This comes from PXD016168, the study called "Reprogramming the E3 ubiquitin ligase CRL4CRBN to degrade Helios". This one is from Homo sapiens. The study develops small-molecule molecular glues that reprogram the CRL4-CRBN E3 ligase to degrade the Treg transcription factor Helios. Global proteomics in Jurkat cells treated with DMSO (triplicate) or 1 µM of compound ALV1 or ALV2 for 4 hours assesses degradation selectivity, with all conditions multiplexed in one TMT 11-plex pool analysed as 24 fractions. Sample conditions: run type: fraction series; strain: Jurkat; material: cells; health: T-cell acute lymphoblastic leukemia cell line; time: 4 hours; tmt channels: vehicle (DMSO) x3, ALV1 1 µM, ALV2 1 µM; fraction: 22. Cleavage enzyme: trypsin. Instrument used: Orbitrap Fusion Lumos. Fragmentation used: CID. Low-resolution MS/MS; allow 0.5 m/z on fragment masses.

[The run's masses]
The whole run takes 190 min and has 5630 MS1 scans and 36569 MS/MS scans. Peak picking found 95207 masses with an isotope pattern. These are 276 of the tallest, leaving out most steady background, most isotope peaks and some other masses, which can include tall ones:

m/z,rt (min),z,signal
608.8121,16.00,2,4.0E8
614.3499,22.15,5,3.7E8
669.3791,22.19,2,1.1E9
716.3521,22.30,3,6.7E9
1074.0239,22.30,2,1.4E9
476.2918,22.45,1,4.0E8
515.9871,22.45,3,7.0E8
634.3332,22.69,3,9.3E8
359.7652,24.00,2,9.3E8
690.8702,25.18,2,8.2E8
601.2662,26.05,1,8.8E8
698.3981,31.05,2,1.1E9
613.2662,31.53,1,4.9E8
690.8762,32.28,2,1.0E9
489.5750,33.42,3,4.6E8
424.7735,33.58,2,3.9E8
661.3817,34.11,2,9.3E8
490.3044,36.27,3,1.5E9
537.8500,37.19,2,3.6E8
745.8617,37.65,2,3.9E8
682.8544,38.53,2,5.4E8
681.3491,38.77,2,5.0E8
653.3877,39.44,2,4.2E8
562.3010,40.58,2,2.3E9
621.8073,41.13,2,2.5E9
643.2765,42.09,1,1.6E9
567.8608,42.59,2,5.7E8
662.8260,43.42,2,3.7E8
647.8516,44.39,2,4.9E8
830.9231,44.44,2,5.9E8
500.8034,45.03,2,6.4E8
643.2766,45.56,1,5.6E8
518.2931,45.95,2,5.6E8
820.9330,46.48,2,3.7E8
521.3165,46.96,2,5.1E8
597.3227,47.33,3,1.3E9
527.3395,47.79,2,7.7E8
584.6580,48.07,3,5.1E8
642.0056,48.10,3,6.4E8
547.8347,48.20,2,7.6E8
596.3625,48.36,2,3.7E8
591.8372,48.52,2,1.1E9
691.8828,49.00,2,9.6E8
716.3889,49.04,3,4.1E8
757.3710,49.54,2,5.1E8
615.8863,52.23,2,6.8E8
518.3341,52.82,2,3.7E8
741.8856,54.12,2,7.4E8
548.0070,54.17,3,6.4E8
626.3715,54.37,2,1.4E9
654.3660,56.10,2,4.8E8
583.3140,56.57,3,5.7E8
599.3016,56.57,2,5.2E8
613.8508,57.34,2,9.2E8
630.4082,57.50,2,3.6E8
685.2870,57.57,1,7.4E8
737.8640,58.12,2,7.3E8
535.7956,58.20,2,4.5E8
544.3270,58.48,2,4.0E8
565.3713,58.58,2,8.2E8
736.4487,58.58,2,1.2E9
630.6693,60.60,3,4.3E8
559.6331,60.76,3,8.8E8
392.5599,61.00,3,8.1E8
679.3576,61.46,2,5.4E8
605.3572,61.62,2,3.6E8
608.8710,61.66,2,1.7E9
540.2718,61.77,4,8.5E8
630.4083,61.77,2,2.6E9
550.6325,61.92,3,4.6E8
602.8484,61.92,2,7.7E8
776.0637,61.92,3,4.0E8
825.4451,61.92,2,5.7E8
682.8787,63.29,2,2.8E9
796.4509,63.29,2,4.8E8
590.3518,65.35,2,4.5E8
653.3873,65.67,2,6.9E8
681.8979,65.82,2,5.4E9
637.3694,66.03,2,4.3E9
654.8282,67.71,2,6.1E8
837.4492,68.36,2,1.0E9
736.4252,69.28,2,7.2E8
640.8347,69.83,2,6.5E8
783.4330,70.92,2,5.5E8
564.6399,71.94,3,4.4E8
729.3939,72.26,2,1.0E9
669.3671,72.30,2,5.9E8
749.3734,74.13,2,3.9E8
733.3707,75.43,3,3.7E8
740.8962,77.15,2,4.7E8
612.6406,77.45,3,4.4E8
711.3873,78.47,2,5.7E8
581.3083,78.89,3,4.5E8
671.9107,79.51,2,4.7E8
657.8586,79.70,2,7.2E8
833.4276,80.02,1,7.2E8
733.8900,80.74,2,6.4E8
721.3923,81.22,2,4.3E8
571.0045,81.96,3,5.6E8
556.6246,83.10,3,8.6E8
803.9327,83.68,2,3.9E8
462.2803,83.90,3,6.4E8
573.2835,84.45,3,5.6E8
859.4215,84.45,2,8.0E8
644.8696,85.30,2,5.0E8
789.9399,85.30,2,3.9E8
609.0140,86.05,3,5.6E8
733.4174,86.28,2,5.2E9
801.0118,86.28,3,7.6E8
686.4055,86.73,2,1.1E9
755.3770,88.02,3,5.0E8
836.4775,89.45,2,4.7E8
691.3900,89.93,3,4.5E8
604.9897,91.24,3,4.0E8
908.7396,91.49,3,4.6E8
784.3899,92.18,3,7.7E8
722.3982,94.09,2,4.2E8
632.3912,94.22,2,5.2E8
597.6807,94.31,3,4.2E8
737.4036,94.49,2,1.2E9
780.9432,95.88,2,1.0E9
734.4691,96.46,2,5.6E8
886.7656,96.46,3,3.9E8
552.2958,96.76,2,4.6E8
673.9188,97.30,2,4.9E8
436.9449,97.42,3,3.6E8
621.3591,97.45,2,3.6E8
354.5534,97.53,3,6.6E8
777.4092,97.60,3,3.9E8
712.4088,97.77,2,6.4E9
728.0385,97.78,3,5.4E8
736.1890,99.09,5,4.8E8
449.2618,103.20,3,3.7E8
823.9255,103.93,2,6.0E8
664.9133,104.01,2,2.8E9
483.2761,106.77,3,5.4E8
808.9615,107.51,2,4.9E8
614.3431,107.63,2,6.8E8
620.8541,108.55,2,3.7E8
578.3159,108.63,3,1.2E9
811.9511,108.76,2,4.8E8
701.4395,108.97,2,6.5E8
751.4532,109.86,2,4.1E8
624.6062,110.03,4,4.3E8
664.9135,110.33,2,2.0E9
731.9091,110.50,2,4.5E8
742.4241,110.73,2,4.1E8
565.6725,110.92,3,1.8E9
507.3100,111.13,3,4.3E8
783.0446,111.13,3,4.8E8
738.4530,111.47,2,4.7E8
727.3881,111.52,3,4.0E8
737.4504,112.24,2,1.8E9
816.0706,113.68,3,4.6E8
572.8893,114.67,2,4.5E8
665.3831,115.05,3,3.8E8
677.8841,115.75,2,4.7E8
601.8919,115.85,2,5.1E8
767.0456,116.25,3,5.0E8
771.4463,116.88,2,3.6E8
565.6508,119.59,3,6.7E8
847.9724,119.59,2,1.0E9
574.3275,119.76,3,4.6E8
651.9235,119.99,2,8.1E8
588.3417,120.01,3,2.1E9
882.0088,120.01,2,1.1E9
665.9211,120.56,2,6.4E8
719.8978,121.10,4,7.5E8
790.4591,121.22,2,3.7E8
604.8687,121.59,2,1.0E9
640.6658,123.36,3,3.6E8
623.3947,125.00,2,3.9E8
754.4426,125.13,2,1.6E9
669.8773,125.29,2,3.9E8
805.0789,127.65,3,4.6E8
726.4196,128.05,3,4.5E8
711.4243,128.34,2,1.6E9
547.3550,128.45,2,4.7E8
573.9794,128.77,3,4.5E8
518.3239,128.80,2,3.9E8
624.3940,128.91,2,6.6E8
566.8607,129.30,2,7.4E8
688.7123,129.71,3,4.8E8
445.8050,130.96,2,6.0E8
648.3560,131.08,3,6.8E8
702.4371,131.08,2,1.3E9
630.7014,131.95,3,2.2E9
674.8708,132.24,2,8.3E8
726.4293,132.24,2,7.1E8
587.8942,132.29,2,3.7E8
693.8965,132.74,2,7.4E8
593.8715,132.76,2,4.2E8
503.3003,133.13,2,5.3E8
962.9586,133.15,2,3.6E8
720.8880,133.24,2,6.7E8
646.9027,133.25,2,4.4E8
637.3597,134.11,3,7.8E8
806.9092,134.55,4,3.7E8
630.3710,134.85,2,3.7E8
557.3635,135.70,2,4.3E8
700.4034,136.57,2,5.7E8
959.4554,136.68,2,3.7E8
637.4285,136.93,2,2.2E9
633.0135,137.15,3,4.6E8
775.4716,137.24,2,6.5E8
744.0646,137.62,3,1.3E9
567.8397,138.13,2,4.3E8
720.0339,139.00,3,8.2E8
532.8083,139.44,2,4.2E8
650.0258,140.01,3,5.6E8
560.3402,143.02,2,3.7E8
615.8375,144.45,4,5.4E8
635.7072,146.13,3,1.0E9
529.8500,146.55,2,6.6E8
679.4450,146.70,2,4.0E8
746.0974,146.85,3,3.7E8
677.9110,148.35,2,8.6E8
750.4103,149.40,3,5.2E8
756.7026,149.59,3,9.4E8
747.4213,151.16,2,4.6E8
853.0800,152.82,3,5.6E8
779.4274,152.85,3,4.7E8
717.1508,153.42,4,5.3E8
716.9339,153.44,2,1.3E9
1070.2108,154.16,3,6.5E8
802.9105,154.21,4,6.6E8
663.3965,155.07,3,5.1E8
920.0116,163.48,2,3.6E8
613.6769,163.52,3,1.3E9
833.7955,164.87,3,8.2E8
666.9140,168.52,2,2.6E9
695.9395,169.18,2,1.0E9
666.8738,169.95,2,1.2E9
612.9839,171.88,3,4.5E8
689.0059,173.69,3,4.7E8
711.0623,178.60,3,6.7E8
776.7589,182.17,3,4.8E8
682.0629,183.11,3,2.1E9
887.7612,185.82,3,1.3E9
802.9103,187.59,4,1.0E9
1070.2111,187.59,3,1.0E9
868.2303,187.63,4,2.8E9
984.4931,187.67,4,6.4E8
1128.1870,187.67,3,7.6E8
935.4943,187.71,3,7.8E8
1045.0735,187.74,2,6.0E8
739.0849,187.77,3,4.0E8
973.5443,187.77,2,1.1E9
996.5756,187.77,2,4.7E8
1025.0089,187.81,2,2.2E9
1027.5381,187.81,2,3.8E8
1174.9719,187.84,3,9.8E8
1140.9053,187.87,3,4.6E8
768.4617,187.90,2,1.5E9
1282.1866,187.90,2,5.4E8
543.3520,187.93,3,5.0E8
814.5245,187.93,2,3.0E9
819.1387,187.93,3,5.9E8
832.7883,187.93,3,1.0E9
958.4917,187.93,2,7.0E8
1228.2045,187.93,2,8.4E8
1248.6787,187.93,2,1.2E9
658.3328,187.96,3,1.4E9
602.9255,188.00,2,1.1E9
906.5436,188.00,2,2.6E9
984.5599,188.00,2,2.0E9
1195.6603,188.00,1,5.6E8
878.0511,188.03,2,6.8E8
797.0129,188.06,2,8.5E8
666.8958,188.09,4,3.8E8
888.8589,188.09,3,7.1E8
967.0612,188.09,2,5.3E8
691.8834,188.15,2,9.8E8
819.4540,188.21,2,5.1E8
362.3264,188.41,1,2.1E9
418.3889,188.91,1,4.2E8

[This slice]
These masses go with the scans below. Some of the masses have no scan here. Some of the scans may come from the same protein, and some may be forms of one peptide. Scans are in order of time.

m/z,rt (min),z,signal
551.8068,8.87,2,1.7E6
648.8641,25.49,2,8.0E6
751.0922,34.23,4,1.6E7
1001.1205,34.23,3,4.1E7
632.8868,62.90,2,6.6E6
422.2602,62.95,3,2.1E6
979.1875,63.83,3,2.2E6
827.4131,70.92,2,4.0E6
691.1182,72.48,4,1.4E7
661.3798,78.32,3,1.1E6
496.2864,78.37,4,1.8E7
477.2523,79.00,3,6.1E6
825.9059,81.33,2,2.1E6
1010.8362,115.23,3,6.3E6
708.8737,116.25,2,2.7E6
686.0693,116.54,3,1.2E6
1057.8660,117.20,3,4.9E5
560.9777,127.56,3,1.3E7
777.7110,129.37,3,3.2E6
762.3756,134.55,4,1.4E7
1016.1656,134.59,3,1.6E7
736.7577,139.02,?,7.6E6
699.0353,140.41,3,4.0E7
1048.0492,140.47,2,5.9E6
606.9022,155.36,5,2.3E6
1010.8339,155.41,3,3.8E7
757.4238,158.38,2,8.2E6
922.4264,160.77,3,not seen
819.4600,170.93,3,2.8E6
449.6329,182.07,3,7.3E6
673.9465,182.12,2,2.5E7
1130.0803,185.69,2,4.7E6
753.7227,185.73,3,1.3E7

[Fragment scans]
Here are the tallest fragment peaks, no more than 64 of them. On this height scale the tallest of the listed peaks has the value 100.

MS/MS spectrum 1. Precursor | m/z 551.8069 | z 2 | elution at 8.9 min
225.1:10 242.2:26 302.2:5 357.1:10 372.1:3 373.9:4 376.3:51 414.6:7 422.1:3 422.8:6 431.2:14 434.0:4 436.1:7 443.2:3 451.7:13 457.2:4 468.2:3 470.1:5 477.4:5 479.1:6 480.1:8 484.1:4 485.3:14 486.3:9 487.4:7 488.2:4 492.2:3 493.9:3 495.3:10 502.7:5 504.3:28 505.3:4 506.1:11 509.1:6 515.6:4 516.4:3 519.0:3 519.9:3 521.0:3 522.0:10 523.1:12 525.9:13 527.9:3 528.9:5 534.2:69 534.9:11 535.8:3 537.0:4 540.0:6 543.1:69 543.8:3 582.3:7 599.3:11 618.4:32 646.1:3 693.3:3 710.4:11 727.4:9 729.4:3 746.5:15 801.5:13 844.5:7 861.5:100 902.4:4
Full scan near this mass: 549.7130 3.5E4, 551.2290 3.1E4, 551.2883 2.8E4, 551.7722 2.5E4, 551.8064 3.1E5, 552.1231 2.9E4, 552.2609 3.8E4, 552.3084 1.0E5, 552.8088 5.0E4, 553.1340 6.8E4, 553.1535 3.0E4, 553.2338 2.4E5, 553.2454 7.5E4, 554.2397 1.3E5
Possible identities: {"(+229.16)-PSSDLQAR": "25%"}
Annotated peaks:
- 543.1: prec-H2O++
- 357.1: y3-NH3
- 729.4: b5

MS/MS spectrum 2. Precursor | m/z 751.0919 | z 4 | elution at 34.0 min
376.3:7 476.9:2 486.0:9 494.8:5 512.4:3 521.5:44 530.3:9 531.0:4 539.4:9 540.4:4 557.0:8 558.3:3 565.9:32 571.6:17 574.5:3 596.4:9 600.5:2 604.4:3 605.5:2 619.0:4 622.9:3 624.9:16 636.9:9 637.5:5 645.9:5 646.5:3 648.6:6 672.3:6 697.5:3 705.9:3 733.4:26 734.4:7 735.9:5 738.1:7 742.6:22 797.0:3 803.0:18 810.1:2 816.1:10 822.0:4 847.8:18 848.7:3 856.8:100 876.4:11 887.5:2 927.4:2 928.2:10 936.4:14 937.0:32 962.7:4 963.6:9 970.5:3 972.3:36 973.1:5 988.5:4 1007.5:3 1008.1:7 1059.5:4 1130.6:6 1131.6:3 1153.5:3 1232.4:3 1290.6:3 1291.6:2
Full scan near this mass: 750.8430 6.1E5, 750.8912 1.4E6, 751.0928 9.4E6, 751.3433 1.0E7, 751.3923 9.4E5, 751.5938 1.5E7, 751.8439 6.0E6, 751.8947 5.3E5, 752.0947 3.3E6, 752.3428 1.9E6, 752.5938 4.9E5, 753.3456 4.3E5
Possible identities: {"(+229.16)-DGSDEPGTAAC(+57.02)PNGSFHC(+57.02)TNTGYK(+229.16)": "99%"}
Annotated peaks:
- 856.8: y13++
- 521.5: y2-H2O
- 972.3: y15++
- 733.4: b5
- 742.6: b13-H2O++
- 847.8: y13-H2O++ or y13-NH3++
- 571.6: y13+++
- 624.9: y14+++
- 936.4: y14++
- 539.4: y2
- 530.3: b9++
- 596.4: y3
- 734.4: b5 isotope
- 376.3: y1
- 1130.6: b10
- 540.4: y2 isotope
- 988.5: b8
- 1059.5: b9
- 604.4: b4
- 1007.5: y16++
- 1290.6: b11
- 1131.6: b10 isotope
- 697.5: y4
- 970.5: b8-H2O
- 887.5: b7
- 1291.6: b11 isotope

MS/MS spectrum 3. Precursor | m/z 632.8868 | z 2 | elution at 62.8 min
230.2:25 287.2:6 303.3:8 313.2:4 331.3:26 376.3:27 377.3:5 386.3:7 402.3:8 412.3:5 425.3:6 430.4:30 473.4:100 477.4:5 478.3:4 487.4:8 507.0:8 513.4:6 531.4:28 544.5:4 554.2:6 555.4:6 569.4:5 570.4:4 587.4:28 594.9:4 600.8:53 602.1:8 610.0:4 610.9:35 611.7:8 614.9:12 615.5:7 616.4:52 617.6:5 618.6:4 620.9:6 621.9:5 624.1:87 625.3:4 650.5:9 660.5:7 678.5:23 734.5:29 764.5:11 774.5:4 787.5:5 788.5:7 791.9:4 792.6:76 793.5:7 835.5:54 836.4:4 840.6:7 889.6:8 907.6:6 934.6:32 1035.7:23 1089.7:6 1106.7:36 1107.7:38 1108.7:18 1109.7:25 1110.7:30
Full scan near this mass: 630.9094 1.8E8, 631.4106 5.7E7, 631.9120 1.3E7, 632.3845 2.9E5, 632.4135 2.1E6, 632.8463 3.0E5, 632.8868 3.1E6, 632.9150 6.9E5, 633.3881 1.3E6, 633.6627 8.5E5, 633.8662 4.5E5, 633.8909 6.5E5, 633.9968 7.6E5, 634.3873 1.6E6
Possible identities: {"(+229.16)-TVTFNPK(+229.16)": "99%"}
Annotated peaks:
- 473.4: y2
- 624.1: prec-H2O++
- 792.6: b5
- 835.5: y5
- 934.6: y6
- 430.4: b2
- 734.5: y4
- 587.4: y3
- 531.4: b3
- 376.3: y1
- 331.3: b1
- 678.5: b4
- 764.5: a5
- 650.5: a4
- 303.3: a1
- 889.6: b6
- 402.3: a2
- 660.5: b4-H2O
- 793.5: b5 isotope
- 513.4: b3-H2O
- 412.3: b2-H2O
- 377.3: y1 isotope
- 569.4: y3-H2O
- 836.4: y5 isotope
- 774.5: b5-H2O

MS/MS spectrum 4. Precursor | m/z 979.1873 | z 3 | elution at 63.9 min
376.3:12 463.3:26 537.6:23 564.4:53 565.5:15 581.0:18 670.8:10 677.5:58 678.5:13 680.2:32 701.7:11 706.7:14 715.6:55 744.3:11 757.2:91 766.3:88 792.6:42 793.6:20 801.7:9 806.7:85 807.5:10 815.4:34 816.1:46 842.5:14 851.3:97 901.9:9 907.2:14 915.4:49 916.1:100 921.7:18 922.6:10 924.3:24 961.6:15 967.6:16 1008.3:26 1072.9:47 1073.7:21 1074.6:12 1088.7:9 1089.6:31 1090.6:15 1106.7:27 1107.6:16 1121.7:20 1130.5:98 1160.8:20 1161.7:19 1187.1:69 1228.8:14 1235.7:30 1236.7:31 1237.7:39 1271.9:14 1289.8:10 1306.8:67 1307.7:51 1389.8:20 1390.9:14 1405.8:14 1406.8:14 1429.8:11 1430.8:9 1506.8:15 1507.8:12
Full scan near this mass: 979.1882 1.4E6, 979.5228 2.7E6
Possible identities: {"(+229.16)-K(+229.16)NNEESPTATVAEQGEDITSK(+229.16)": "99%"}
Annotated peaks:
- 1130.5: b17++
- 851.3: b12++
- 766.3: b10++
- 1187.1: b18++
- 1306.8: y10
- 677.5: y4
- 715.6: b9++
- 564.4: y3
- 1307.7: y10 isotope
- 915.4: b13++
- 1072.9: b16++
- 792.6: y5
- 815.4: b11++
- 680.2: b8++
- 1089.6: y8-NH3
- 1235.7: y9
- 1106.7: y8
- 1008.3: b15++
- 463.3: y2
- 537.6: b5++
- 1160.8: b6
- 793.6: y5 isotope
- 581.0: b6++
- 921.7: y6
- 1107.6: y8 isotope
- 1506.8: y12
- 1090.6: y8-NH3 isotope
- 565.5: y3 isotope
- 961.6: y7-NH3
- 1405.8: y11
- 1406.8: y11 isotope
- 1271.9: b20-H2O++
- 678.5: y4 isotope
- 1507.8: y12 isotope
- 376.3: y1
- 1429.8: b9
- 701.7: b2
- 922.6: y6 isotope
- 1088.7: y8-H2O
- 1430.8: b9 isotope

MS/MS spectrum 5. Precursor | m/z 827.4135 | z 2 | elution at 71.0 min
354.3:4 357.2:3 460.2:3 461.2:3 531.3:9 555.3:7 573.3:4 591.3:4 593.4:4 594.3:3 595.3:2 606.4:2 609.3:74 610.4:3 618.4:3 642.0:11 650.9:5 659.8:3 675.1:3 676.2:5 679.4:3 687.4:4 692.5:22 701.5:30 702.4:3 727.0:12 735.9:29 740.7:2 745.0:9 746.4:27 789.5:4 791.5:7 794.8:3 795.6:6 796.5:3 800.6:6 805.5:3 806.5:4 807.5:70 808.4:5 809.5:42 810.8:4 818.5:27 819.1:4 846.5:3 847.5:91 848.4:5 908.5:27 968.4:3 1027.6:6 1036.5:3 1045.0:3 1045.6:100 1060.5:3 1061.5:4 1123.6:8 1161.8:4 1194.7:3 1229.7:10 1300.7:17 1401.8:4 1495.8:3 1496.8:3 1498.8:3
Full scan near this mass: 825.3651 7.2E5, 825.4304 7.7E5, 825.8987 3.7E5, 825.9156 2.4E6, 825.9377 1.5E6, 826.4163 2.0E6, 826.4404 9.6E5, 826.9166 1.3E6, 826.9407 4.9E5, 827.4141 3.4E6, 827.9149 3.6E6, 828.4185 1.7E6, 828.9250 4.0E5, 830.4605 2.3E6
Possible identities: {"(+229.16)-TAESQTPTPSATSF": "99%"}
Annotated peaks:
- 1045.6: b8
- 847.5: b6
- 609.3: y6
- 807.5: y8
- 818.5: prec-H2O++
- 746.4: b5
- 908.5: y9
- 1300.7: b11
- 1229.7: b10
- 531.3: b3
- 1123.6: y11
- 1027.6: b8-H2O
- 848.4: b6 isotope
- 808.4: y8 isotope
- 591.3: y6-H2O
- 1401.8: b12
- 354.3: y3
- 618.4: b4
- 1036.5: y10
- 610.4: y6 isotope

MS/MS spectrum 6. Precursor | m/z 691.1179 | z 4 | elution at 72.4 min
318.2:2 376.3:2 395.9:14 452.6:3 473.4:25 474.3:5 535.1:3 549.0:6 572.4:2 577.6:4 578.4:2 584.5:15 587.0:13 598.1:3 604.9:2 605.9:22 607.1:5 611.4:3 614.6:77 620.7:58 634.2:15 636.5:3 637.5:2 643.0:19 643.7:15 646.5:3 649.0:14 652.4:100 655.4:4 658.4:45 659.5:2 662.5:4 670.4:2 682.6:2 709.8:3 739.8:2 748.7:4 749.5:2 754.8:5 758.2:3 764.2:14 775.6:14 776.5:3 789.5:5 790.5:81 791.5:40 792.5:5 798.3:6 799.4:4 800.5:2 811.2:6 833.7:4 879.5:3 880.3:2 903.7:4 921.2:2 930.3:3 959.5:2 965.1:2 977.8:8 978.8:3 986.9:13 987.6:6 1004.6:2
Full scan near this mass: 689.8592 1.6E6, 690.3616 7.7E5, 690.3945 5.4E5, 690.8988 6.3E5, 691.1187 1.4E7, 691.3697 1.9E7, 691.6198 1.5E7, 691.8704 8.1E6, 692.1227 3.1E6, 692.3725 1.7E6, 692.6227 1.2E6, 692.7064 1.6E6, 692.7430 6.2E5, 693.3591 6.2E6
Possible identities: {"(+229.16)-VNVQEC(+57.02)HAVGPEAHTIPGYPK(+229.16)": "99%"}
Annotated peaks:
- 652.4: b4-H2O
- 790.5: y5
- 620.7: b15+++
- 658.4: b16+++
- 791.5: y5 isotope
- 473.4: y2
- 634.2: b9++
- 584.5: b8++
- 395.9: y5++
- 775.6: b12++
- 986.9: b16++
- 587.0: b14+++
- 987.6: y7-NH3
- 474.3: y2 isotope
- 833.7: y14++
- 903.7: y6
- 879.5: b14++
- 636.5: y3
- 959.5: b6
- 670.4: b4
- 376.3: y1
- 1004.6: y7

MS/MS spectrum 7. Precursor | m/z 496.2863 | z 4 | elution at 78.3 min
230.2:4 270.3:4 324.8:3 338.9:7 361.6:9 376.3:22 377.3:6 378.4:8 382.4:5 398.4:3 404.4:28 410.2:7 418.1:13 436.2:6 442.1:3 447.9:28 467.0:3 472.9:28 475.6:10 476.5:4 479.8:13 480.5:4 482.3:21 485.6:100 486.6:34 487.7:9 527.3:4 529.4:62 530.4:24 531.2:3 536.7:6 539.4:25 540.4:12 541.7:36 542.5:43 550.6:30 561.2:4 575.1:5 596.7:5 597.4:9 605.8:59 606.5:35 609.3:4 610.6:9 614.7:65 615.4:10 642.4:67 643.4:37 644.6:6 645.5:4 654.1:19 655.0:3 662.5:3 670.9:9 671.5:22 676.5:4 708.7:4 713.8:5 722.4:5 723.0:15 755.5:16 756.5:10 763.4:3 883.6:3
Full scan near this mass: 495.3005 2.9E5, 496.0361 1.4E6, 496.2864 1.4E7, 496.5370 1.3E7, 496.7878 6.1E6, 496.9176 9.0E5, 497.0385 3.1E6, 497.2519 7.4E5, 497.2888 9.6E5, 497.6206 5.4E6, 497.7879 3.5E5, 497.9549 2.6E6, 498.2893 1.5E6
Possible identities: {"(+229.16)-ALDILQQHASHYK(+229.16)": "99%"}
Annotated peaks:
- 485.6: y10+++
- 642.4: b4
- 614.7: y8++
- 529.4: b3
- 643.4: b4 isotope
- 550.6: y7++
- 447.9: y9+++
- 539.4: y2
- 530.4: b3 isotope
- 376.3: y1
- 482.3: b11+++
- 654.1: b10++
- 755.5: b5
- 418.1: y5++
- 540.4: y2 isotope
- 610.6: b9++
- 670.9: y9++
- 377.3: y1 isotope
- 575.1: b8++
- 722.4: b11++
- 676.5: y3
- 763.4: y4
- 883.6: b6

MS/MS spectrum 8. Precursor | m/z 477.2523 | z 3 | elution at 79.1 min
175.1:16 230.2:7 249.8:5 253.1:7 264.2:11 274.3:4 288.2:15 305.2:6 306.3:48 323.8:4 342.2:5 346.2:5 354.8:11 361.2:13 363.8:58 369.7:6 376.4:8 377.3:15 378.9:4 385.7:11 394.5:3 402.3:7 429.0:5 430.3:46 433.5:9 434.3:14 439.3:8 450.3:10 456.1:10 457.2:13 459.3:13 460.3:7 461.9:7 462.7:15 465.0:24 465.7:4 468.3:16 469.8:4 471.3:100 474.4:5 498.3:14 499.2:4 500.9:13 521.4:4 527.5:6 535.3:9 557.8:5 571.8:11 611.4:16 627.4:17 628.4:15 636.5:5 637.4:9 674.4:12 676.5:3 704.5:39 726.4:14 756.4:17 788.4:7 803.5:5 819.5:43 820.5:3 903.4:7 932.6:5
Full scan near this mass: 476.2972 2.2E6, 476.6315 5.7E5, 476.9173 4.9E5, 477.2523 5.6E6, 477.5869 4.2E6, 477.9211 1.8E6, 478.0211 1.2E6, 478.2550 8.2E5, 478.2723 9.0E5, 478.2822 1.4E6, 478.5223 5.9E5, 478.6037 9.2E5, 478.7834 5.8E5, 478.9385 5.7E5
Possible identities: {"(+229.16)-FTPEDHWLR": "99%"}
Annotated peaks:
- 471.3: prec-H2O+++
- 363.8: y5++
- 306.3: y4++
- 819.5: b5
- 704.5: b4
- 175.1: y1
- 611.4: y4
- 288.2: y2
- 377.3: b1
- 726.4: y5
- 571.8: b7++
- 354.8: y5-H2O++
- 450.3: a2
- 527.5: y8++
- 474.4: y3
- 469.8: b6-H2O++
- 820.5: b5 isotope

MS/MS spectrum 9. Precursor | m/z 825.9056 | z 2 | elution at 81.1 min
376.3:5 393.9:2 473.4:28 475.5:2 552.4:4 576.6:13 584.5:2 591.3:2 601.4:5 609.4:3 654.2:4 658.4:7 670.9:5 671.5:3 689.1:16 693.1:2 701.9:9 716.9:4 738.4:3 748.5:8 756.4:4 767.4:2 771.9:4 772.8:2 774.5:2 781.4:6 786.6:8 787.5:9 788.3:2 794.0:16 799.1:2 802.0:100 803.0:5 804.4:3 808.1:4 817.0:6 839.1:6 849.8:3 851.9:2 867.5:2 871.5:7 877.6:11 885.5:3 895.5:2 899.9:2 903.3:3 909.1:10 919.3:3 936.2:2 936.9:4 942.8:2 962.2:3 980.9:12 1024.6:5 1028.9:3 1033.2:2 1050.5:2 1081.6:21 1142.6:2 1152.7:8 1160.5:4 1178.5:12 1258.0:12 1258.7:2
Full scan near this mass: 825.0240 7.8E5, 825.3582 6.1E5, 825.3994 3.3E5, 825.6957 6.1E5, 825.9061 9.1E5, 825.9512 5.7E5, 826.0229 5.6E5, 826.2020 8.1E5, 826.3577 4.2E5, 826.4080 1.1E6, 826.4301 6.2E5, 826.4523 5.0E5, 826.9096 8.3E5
Possible identities: {"TFSYAGFEM(+15.99)QPK(+229.16)": "99%"}
Annotated peaks:
- 473.4: y2
- 1081.6: y7
- 1178.5: b10
- 877.6: y5
- 701.9: y10++
- 1152.7: y8
- 748.5: y4
- 658.4: y9++
- 817.0: prec-H2O++
- 376.3: y1
- 1024.6: y6
- 601.4: y3
- 1160.5: b10-H2O
- 756.4: b7-H2O
- 552.4: b5-H2O
- 609.4: b6-H2O
- 885.5: b8-H2O
- 1050.5: b9
- 774.5: b7

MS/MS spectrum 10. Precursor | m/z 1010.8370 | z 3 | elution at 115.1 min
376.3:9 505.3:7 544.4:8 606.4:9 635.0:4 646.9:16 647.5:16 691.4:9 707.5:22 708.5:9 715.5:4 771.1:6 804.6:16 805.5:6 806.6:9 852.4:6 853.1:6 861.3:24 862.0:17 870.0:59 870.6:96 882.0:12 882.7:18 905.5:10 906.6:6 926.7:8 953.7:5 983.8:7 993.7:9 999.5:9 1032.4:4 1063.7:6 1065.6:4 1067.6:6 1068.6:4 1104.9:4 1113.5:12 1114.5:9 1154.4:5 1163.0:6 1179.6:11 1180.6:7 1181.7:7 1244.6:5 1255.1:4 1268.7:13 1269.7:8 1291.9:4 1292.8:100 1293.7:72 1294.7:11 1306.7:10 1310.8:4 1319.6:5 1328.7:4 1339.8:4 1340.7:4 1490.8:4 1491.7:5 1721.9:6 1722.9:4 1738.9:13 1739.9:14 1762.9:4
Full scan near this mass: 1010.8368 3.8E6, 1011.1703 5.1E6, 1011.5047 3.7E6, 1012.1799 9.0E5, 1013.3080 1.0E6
Possible identities: {"(+229.16)-NAEFLTC(+57.02)NIPTSNASNNM(+15.99)VTTEK(+229.16)": "99%"}
Annotated peaks:
- 1292.8: b9
- 1293.7: b9 isotope
- 870.0: y14++
- 707.5: y4
- 646.9: b9++
- 804.6: b5
- 1739.9: y14 isotope
- 1268.7: y9
- 1738.9: y14
- 882.0: b14++
- 1113.5: b18++
- 1179.6: b8
- 905.5: b6
- 708.5: y4 isotope
- 376.3: y1
- 606.4: y3
- 691.4: b4
- 806.6: y5
- 1269.7: y9 isotope
- 544.4: b3
- 926.7: y15++
- 983.8: y16++
- 1180.6: b8 isotope
- 505.3: y2
- 1067.6: y7
- 771.1: y12++
- 1721.9: y14-NH3
- 805.5: b5 isotope
- 906.6: b6 isotope
- 1063.7: y17++
- 953.7: y6
- 1722.9: y14-NH3 isotope
- 635.0: y9++
- 1068.6: y7 isotope
- 1339.8: y10
- 1490.8: b11
- 1065.6: b7
- 1762.9: b14
- 1340.7: y10 isotope

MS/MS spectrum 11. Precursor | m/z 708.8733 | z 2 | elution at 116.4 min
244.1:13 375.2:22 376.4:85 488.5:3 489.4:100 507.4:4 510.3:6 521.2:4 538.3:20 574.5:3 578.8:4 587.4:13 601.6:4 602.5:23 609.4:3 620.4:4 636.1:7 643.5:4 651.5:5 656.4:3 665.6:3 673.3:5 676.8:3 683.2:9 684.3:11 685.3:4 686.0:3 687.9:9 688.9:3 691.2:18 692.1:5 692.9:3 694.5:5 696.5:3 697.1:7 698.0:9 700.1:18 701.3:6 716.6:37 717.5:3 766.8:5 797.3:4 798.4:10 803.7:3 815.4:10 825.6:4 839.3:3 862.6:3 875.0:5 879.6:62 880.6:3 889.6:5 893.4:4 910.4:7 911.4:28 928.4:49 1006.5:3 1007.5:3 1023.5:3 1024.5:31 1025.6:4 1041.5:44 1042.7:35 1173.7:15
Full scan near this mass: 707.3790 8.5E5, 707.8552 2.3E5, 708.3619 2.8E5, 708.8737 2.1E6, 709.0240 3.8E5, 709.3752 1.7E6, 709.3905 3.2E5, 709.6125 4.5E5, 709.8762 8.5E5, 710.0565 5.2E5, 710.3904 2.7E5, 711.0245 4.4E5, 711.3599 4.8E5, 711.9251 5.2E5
Possible identities: {"DQMYYNLLK(+229.16)": "99%"}
Annotated peaks:
- 489.4: y2
- 376.4: y1
- 879.6: y5
- 928.4: b7
- 1041.5: b8
- 716.6: y4
- 1042.7: y6
- 1024.5: b8-NH3
- 911.4: b7-NH3
- 602.5: y3
- 375.2: b3
- 538.3: b4
- 700.1: prec-H2O++
- 1173.7: y7
- 587.4: y7++
- 244.1: b2
- 684.3: b5-NH3
- 798.4: b6-NH3
- 815.4: b6
- 683.2: b5-H2O
- 910.4: b7-H2O
- 510.3: a4
- 701.3: b5
- 651.5: y8++
- 673.3: a5
- 685.3: b5-NH3 isotope
- 521.2: b4-NH3
- 797.3: b6-H2O
- 880.6: y5 isotope
- 1023.5: b8-H2O
- 717.5: y4 isotope
- 862.6: y5-NH3

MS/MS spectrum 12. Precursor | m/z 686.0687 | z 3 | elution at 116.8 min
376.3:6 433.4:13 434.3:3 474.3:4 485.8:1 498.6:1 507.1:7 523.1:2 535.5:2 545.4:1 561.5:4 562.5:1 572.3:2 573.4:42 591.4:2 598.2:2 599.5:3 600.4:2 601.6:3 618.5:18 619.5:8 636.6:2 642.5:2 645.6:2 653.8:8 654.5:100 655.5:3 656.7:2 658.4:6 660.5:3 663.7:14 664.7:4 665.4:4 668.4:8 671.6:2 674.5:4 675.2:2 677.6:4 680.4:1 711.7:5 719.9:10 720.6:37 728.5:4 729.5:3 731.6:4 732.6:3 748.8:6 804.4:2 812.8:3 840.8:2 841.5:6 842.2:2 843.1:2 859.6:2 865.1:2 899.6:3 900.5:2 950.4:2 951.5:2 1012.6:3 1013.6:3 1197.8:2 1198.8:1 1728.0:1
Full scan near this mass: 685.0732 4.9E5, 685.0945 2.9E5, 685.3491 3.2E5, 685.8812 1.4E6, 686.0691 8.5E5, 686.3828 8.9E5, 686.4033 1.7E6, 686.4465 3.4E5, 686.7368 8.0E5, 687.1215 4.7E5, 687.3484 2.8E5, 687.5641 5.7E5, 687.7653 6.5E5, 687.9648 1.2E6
Possible identities: {"(+229.16)-AVQSIGNLGQQLGQGK(+229.16)": "99%"}
Annotated peaks:
- 654.5: b11-H2O++
- 618.5: y4
- 663.7: b11++
- 433.4: y2
- 719.9: b12++
- 619.5: y4 isotope
- 507.1: b8++
- 376.3: y1
- 561.5: y3
- 731.6: y5
- 728.5: b5
- 434.3: y2 isotope
- 1012.6: b8
- 599.5: b10++
- 899.6: b7
- 732.6: y5 isotope
- 523.1: y8++
- 900.5: b7 isotope
- 1197.8: b10
- 859.6: y6
- 562.5: y3 isotope
- 1198.8: b10 isotope

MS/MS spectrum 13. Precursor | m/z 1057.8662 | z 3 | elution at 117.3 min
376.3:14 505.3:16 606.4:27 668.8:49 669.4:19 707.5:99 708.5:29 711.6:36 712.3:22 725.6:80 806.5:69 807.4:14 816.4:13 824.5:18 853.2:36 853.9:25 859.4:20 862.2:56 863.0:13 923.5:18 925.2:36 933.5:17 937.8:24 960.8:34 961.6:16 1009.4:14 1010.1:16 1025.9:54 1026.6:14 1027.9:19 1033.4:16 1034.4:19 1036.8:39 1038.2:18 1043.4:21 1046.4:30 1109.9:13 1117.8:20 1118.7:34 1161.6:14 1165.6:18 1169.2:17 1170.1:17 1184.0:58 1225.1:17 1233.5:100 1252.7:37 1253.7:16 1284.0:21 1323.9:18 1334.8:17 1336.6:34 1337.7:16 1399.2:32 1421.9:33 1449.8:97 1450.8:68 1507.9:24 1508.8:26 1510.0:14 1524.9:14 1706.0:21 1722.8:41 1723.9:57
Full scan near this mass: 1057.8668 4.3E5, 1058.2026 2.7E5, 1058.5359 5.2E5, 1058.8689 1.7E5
Relative to scan 10, this peptide measures about 141.09 Da heavier. Recurring here: scan 10's y1, y2, y3, y4 and y5. Shifted by that mass, divided by the ion's charge: scan 10's b18++ to 1184.0 (b19++ here).
Possible identities: {"(+229.16)-RN(+0.98)AEFLTC(+57.02)NIPTSNASNNMVTTEK(+229.16)": "70%", "(+229.16)-RNAEFLTC(+57.02)N(+0.98)IPTSNASNNMVTTEK(+229.16)": "20%"}
Annotated peaks, assuming the first:
- 1233.5: b20++
- 707.5: y4
- 1449.8: b10
- 725.6: b10++
- 806.5: y5
- 1450.8: b10 isotope
- 1184.0: b19++
- 862.2: y14++
- 668.8: b9++
- 1722.8: y14
- 1252.7: y9
- 925.2: b14++
- 1336.6: b9 or y22++
- 960.8: b15++
- 708.5: y4 isotope
- 606.4: y3
- 1284.0: b21++
- 1165.6: y8
- 824.5: b12++
- 933.5: a6
- 961.6: b6
- 505.3: y2
- 1253.7: y9 isotope
- 807.4: y5 isotope
- 1524.9: y12
- 376.3: y1

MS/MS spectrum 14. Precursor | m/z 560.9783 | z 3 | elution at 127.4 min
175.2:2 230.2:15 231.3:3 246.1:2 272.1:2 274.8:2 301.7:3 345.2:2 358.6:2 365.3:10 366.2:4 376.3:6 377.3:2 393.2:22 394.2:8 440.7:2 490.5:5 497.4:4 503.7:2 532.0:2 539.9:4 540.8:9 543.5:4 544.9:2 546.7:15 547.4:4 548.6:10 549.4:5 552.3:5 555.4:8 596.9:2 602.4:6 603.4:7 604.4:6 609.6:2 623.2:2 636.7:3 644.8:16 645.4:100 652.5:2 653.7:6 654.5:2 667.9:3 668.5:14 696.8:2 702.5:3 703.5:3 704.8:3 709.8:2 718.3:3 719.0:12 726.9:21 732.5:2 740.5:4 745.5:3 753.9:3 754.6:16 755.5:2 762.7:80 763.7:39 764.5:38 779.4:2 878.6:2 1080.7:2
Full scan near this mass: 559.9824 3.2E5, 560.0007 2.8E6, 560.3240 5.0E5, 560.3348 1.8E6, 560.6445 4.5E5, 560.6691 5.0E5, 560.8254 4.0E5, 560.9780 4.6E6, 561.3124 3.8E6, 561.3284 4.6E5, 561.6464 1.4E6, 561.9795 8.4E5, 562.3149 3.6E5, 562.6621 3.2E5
Possible identities: unassigned

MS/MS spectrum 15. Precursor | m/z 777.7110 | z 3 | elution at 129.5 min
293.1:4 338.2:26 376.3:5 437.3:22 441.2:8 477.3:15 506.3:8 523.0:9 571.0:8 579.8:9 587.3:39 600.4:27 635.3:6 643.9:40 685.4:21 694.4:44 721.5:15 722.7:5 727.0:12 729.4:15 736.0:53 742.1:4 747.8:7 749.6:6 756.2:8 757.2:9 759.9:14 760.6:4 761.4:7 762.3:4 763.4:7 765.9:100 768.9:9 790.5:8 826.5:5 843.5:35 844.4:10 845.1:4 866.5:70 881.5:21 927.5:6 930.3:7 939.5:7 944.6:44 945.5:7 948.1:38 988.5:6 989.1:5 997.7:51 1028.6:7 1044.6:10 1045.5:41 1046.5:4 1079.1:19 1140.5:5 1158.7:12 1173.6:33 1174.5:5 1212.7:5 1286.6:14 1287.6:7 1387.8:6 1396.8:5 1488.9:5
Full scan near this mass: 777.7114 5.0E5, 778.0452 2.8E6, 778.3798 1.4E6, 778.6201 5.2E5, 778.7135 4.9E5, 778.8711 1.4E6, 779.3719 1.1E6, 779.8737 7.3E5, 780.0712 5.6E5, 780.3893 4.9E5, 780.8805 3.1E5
Possible identities: {"(+229.16)-LYSQC(+57.02)YELTTNEYVYR": "99%"}
Annotated peaks:
- 866.5: b12++
- 736.0: b10-H2O++
- 997.7: b14++
- 944.6: y7
- 694.4: b9++
- 1045.5: y8
- 643.9: b8++
- 587.3: b7++
- 948.1: b13++
- 843.5: y6
- 1173.6: b7
- 600.4: y4
- 338.2: y2
- 437.3: y3
- 685.4: b9-H2O++
- 881.5: b5
- 1079.1: b15++
- 729.4: y5
- 721.5: b4
- 1286.6: b8
- 1158.7: y9
- 844.4: y6 isotope
- 1044.6: b6
- 579.8: y9++
- 523.0: b6++ or y8++
- 506.3: b2
- 571.0: y9-H2O++
- 945.5: y7 isotope
- 1028.6: y8-NH3
- 1387.8: b9
- 927.5: y7-NH3
- 988.5: b14-H2O++
- 826.5: y6-NH3
- 1488.9: b10
- 1174.5: b7 isotope
- 722.7: b4 isotope
- 1046.5: y8 isotope

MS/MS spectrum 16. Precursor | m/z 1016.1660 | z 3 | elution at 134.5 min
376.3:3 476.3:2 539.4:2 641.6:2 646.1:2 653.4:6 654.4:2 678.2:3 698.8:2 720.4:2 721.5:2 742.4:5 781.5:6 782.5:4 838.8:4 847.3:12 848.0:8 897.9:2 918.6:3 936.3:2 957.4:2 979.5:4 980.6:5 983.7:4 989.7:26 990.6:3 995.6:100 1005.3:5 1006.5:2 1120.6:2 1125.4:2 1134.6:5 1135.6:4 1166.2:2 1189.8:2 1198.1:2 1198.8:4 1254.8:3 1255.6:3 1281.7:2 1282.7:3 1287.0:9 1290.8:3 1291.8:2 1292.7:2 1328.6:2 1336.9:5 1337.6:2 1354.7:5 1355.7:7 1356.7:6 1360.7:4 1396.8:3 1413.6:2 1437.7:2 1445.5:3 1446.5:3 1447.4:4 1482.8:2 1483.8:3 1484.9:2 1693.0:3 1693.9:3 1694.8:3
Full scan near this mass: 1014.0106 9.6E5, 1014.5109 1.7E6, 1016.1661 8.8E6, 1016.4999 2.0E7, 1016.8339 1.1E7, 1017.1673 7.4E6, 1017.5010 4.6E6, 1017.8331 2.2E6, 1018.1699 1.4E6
Possible identities: {"(+229.16)-VM(+15.99)PFSTAC(+57.02)NTPLSNFESHQNYK(+229.16)": "99%"}
Annotated peaks:
- 847.3: y12++
- 781.5: y4
- 653.4: y3
- 1134.6: y7
- 1354.7: b10
- 1135.6: y7 isotope
- 979.5: b7
- 1693.9: y12 isotope
- 918.6: y5
- 1693.0: y12
- 1254.8: b20++
- 376.3: y1
- 1281.7: y8
- 654.4: y3 isotope
- 539.4: y2
- 1120.6: y17++
- 1482.8: y10
- 720.4: b4
- 476.3: b2

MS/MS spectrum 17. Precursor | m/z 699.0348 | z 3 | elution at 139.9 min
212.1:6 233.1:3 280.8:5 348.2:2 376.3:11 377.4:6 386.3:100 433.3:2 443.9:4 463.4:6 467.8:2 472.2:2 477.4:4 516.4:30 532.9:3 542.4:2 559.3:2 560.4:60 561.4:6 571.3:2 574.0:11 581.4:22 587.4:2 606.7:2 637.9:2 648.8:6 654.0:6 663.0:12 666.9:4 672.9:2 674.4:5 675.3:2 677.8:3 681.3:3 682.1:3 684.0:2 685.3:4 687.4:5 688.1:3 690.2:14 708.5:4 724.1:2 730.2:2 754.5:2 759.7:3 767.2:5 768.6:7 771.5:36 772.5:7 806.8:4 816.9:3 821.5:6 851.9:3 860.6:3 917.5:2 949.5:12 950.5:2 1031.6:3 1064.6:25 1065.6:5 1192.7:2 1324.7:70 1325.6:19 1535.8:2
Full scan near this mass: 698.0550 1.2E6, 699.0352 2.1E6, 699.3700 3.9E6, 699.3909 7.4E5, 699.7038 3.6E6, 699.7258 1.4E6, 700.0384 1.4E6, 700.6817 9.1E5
Possible identities: {"(+229.16)-EWYLQDPYPNPSK(+229.16)": "99%"}
Annotated peaks:
- 386.3: y5++
- 1324.7: b8
- 560.4: y3
- 771.5: y5
- 516.4: y7++
- 1064.6: b6
- 581.4: b7++
- 1325.6: b8 isotope
- 663.0: b8++
- 949.5: b5
- 574.0: y8++
- 376.3: y1
- 772.5: y5 isotope
- 768.6: b10++
- 463.4: y2
- 561.4: y3 isotope
- 654.0: b8-H2O++
- 821.5: b4
- 1065.6: b6 isotope
- 280.8: y3++
- 674.4: y4
- 708.5: b3
- 816.9: b11++
- 1031.6: y7
- 532.9: b6++
- 754.5: y5-NH3
- 637.9: y9++
- 675.3: y4 isotope
- 950.5: b5 isotope
- 1535.8: b10

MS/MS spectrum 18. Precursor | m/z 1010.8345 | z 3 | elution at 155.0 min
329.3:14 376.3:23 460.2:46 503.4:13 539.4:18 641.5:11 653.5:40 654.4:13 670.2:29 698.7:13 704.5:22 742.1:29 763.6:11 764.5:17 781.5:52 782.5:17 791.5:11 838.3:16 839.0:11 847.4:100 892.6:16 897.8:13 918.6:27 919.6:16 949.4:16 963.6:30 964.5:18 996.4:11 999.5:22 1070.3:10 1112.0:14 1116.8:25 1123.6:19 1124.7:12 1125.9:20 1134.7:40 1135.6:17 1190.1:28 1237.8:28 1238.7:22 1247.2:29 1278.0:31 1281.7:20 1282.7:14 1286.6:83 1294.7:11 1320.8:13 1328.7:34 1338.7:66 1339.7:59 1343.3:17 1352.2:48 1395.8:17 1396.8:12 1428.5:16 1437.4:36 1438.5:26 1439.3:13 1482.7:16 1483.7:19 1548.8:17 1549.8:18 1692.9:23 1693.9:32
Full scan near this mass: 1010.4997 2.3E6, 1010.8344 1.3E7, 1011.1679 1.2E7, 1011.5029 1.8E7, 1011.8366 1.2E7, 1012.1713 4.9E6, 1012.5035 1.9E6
Compared with scan 16, the neutral mass is about 15.99 Da lighter. The peaks in common include scan 16's y3, y4, y5, y7, y8, y10, y12 and y12++. Moved by the same mass: scan 16's b4 to 704.5, b7 to 963.6, b10 to 1338.7.
Possible identities: {"(+229.16)-VMPFSTAC(+57.02)NTPLSNFESHQNYK(+229.16)": "99%"}
Annotated peaks:
- 847.4: y12++
- 1286.6: y20++
- 1338.7: b10
- 1339.7: b10 isotope
- 781.5: y4
- 460.2: b2 or y5++
- 1134.7: y7
- 653.5: y3
- 963.6: b7
- 918.6: y5
- 1116.8: b18-H2O++
- 376.3: y1
- 1692.9: y12
- 704.5: b4
- 1281.7: y8
- 1125.9: b18++
- 1123.6: b8
- 1549.8: b12 isotope
- 539.4: y2
- 964.5: b7 isotope
- 1548.8: b12
- 764.5: y4-NH3
- 1135.6: y7 isotope
- 782.5: y4 isotope
- 1395.8: y9
- 949.4: b15++
- 892.6: b6
- 1482.7: y10
- 919.6: y5 isotope
- 329.3: b1
- 1282.7: y8 isotope
- 654.4: y3 isotope
- 897.8: y13++
- 698.7: y9++
- 1320.8: b10-H2O
- 503.4: y6++
- 1396.8: y9 isotope
- 1124.7: b8 isotope
- 791.5: b5
- 763.6: y4-H2O or a5
- 641.5: y8++
- 1070.3: y16++

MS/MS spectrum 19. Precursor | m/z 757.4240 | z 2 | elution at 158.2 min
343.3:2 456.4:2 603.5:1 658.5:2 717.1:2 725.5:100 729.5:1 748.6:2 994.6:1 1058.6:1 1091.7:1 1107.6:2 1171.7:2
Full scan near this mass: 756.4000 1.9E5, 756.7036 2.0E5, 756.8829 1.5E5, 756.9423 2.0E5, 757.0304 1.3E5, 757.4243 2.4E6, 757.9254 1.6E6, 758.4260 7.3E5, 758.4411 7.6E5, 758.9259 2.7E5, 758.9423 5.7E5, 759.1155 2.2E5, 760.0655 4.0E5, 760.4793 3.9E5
Possible identities: {"(+229.16)-LLFNM(+15.99)AGVTFR": "90%"}
Annotated peaks:
- 1171.7: y10
- 456.4: b2
- 343.3: b1
- 1091.7: b8
- 603.5: b3

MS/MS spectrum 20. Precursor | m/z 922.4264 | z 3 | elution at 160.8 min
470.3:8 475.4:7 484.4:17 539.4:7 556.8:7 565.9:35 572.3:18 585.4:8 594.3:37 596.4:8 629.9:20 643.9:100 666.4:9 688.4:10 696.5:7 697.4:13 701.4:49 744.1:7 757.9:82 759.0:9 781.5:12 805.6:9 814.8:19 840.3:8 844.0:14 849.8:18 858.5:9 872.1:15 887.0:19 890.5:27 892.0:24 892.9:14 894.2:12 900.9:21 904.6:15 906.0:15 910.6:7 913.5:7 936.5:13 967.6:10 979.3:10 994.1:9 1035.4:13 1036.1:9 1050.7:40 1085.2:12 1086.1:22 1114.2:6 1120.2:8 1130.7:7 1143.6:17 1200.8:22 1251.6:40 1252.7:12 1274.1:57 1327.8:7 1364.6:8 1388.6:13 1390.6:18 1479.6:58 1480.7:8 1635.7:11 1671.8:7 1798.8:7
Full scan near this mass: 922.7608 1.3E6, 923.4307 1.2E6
Possible identities: {"(+229.16)-HAQGGTWYGVDINNEDIADNFEA": "99%"}
Annotated peaks:
- 643.9: b10++
- 757.9: b12++
- 1479.6: y13
- 1274.1: b21++
- 701.4: b11++
- 1050.7: b17++
- 1251.6: y11
- 594.3: b9++
- 565.9: b8++
- 1200.8: b20++
- 1086.1: b18++
- 814.8: b13++
- 484.4: b7++
- 1143.6: b19++
- 872.1: b14++
- 936.5: b15++
- 894.2: y8
- 781.5: b6
- 1252.7: y11 isotope
- 1635.7: y15
- 967.6: b7
- 666.4: y6
- 994.1: b16++
- 1364.6: y12
- 1480.7: y13 isotope
- 1798.8: y16
- 1130.7: b8

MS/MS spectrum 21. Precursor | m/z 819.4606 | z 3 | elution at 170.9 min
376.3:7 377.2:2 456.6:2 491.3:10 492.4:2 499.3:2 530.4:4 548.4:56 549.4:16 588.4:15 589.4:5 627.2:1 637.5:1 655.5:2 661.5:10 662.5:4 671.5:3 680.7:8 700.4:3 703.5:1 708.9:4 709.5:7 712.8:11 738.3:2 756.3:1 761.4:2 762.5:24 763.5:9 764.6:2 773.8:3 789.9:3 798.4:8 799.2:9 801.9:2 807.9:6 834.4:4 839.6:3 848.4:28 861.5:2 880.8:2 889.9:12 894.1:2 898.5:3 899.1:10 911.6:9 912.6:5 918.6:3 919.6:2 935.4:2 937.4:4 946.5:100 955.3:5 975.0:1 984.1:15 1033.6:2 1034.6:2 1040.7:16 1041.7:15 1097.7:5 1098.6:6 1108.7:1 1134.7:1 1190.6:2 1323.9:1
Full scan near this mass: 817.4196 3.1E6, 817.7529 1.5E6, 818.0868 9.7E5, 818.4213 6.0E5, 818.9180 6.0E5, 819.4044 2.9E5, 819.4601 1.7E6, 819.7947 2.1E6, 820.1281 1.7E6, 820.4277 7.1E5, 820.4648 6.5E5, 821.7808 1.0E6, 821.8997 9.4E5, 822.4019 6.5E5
Possible identities: {"(+229.16)-GSTLPLLEGPQTDGVTIGDK(+229.16)": "99%"}
Annotated peaks:
- 548.4: y3
- 848.4: b15++
- 762.5: y5
- 1040.7: b8
- 549.4: y3 isotope
- 588.4: b4
- 712.8: b12++
- 491.3: y2
- 661.5: y4
- 763.5: y5 isotope
- 911.6: b7
- 798.4: b6 or b14++
- 680.7: y11++
- 376.3: y1
- 1097.7: b9
- 912.6: b7 isotope
- 589.4: b4 isotope
- 708.9: y12++
- 662.5: y4 isotope
- 530.4: y3-H2O
- 671.5: y11-H2O++
- 918.6: y7
- 898.5: b16++
- 1033.6: y8
- 492.4: y2 isotope
- 919.6: y7 isotope
- 1034.6: y8 isotope
- 377.2: y1 isotope
- 1134.7: y9

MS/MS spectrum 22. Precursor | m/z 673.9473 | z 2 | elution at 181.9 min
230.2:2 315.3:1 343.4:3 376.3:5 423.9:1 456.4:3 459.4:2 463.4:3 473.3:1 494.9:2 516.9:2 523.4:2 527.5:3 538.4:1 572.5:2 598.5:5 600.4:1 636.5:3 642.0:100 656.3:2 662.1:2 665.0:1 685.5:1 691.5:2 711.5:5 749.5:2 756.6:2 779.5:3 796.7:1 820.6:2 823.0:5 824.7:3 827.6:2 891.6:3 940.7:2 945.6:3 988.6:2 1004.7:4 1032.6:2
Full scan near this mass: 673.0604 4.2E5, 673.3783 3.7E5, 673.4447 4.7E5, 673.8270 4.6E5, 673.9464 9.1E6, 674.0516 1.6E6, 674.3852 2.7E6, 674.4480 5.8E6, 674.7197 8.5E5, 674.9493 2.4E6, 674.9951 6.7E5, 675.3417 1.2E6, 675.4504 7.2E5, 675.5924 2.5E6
Possible identities: {"(+229.16)-ILAAIIM(+15.99)K(+229.16)": "99%"}
Annotated peaks:
- 711.5: b5
- 376.3: y1
- 598.5: b4
- 1004.7: y7
- 343.4: b1
- 456.4: b2
- 527.5: b3
- 824.7: b6
- 891.6: y6
- 636.5: y3
- 820.6: y5
- 749.5: y4
- 523.4: y2
- 315.3: a1

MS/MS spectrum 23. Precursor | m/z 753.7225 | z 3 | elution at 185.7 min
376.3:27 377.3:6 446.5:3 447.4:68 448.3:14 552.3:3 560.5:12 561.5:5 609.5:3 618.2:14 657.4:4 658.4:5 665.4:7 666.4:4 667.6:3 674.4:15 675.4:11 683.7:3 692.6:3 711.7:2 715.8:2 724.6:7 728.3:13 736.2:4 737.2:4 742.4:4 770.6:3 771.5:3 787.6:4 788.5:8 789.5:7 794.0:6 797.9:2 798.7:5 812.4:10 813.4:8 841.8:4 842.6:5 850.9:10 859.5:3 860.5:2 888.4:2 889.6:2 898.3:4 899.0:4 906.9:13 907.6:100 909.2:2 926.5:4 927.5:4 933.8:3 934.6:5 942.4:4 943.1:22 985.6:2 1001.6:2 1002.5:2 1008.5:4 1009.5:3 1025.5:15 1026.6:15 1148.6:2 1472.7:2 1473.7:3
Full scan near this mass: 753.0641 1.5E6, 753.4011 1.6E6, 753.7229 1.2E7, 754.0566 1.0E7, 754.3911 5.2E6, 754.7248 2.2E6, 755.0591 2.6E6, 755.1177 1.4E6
Possible identities: {"IC(+57.02)DYLFNVSDSSALNLAK(+229.16)": "99%"}
Annotated peaks:
- 447.4: y2
- 376.3: y1
- 674.4: y4
- 1025.5: b8
- 618.2: y10++
- 448.3: y2 isotope
- 906.9: b16++
- 728.3: b13-H2O++ or b13-NH3++
- 560.5: y3
- 812.4: b6
- 665.4: b5
- 724.6: y12++
- 377.3: y1 isotope
- 561.5: y3 isotope
- 787.6: y5
- 1008.5: b8-NH3
- 666.4: b5 isotope
- 926.5: b7
- 942.4: b17++
- 657.4: y4-NH3
- 770.6: y5-NH3
- 667.6: y11++
- 552.3: b4
- 1009.5: b8-NH3 isotope
- 797.9: y13++
- 1472.7: b13

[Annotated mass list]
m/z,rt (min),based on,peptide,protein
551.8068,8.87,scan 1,(+229.16)-PSSDLQAR (only a guess),-
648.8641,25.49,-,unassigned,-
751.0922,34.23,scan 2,(+229.16)-DGSDEPGTAAC(+57.02)PNGSFHC(+57.02)TNTGYK(+229.16),PRKCSH
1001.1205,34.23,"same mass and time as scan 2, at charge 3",(+229.16)-DGSDEPGTAAC(+57.02)PNGSFHC(+57.02)TNTGYK(+229.16),PRKCSH
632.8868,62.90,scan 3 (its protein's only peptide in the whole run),(+229.16)-TVTFNPK(+229.16),METAP2 (rests on one peptide)
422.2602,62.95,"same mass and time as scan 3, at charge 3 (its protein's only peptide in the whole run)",(+229.16)-TVTFNPK(+229.16),METAP2 (rests on one peptide)
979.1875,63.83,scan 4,(+229.16)-K(+229.16)NNEESPTATVAEQGEDITSK(+229.16),FKBP5
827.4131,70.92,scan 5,(+229.16)-TAESQTPTPSATSF,ADAR
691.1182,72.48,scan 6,(+229.16)-VNVQEC(+57.02)HAVGPEAHTIPGYPK(+229.16),BMP2K
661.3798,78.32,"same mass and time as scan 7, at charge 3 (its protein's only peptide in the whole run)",(+229.16)-ALDILQQHASHYK(+229.16),ZNF609 (rests on one peptide)
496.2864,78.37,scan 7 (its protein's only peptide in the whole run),(+229.16)-ALDILQQHASHYK(+229.16),ZNF609 (rests on one peptide)
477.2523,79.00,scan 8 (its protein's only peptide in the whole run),(+229.16)-FTPEDHWLR,UBE3B (rests on one peptide)
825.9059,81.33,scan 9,TFSYAGFEM(+15.99)QPK(+229.16),CCT7
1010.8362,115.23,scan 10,(+229.16)-NAEFLTC(+57.02)NIPTSNASNNM(+15.99)VTTEK(+229.16),ADAR
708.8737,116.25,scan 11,DQMYYNLLK(+229.16),LRPPRC
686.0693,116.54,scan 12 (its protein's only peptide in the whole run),(+229.16)-AVQSIGNLGQQLGQGK(+229.16),RASAL1 (rests on one peptide)
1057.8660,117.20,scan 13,(+229.16)-RN(+0.98)AEFLTC(+57.02)NIPTSNASNNMVTTEK(+229.16) (site uncertain),ADAR
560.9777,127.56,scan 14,unassigned,-
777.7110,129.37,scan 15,(+229.16)-LYSQC(+57.02)YELTTNEYVYR,PRKCSH
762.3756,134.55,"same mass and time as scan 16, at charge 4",(+229.16)-VM(+15.99)PFSTAC(+57.02)NTPLSNFESHQNYK(+229.16),IARS1
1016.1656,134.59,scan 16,(+229.16)-VM(+15.99)PFSTAC(+57.02)NTPLSNFESHQNYK(+229.16),IARS1
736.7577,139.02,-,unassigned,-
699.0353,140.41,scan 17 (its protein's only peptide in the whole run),(+229.16)-EWYLQDPYPNPSK(+229.16),SIX6 (or a close relative) (rests on one peptide)
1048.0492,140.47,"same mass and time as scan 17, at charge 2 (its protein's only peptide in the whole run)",(+229.16)-EWYLQDPYPNPSK(+229.16),SIX6 (or a close relative) (rests on one peptide)
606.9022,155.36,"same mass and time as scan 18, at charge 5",(+229.16)-VMPFSTAC(+57.02)NTPLSNFESHQNYK(+229.16),IARS1
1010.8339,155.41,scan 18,(+229.16)-VMPFSTAC(+57.02)NTPLSNFESHQNYK(+229.16),IARS1
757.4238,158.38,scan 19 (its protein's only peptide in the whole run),(+229.16)-LLFNM(+15.99)AGVTFR,DCTD (rests on one peptide)
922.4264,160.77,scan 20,(+229.16)-HAQGGTWYGVDINNEDIADNFEA,CCT7
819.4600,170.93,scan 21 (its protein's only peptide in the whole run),(+229.16)-GSTLPLLEGPQTDGVTIGDK(+229.16),ERN1 (rests on one peptide)
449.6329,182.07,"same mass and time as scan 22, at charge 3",(+229.16)-ILAAIIM(+15.99)K(+229.16),ADAR
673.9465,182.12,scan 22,(+229.16)-ILAAIIM(+15.99)K(+229.16),ADAR
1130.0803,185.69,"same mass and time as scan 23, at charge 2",IC(+57.02)DYLFNVSDSSALNLAK(+229.16),ADAR
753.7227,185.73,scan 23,IC(+57.02)DYLFNVSDSSALNLAK(+229.16),ADAR

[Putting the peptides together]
- Scans 2 and 15: 2 peptides of Glucosidase 2 subunit beta (PRKCSH, P14314). These scans cover residues 60-83 and 411-426 of its 528 residues.
- Scans 5, 10, 13, 22 and 23: 5 peptides of Double-stranded RNA-specific adenosine deaminase (ADAR, P55265). These scans cover residues 303-320, 385-408, 596-609 and 868-875 of its 1226 residues.
- Scans 9 and 20: 2 peptides of T-complex protein 1 subunit eta (CCT7, Q99832). These scans cover residues 219-230 and 468-490 of its 543 residues.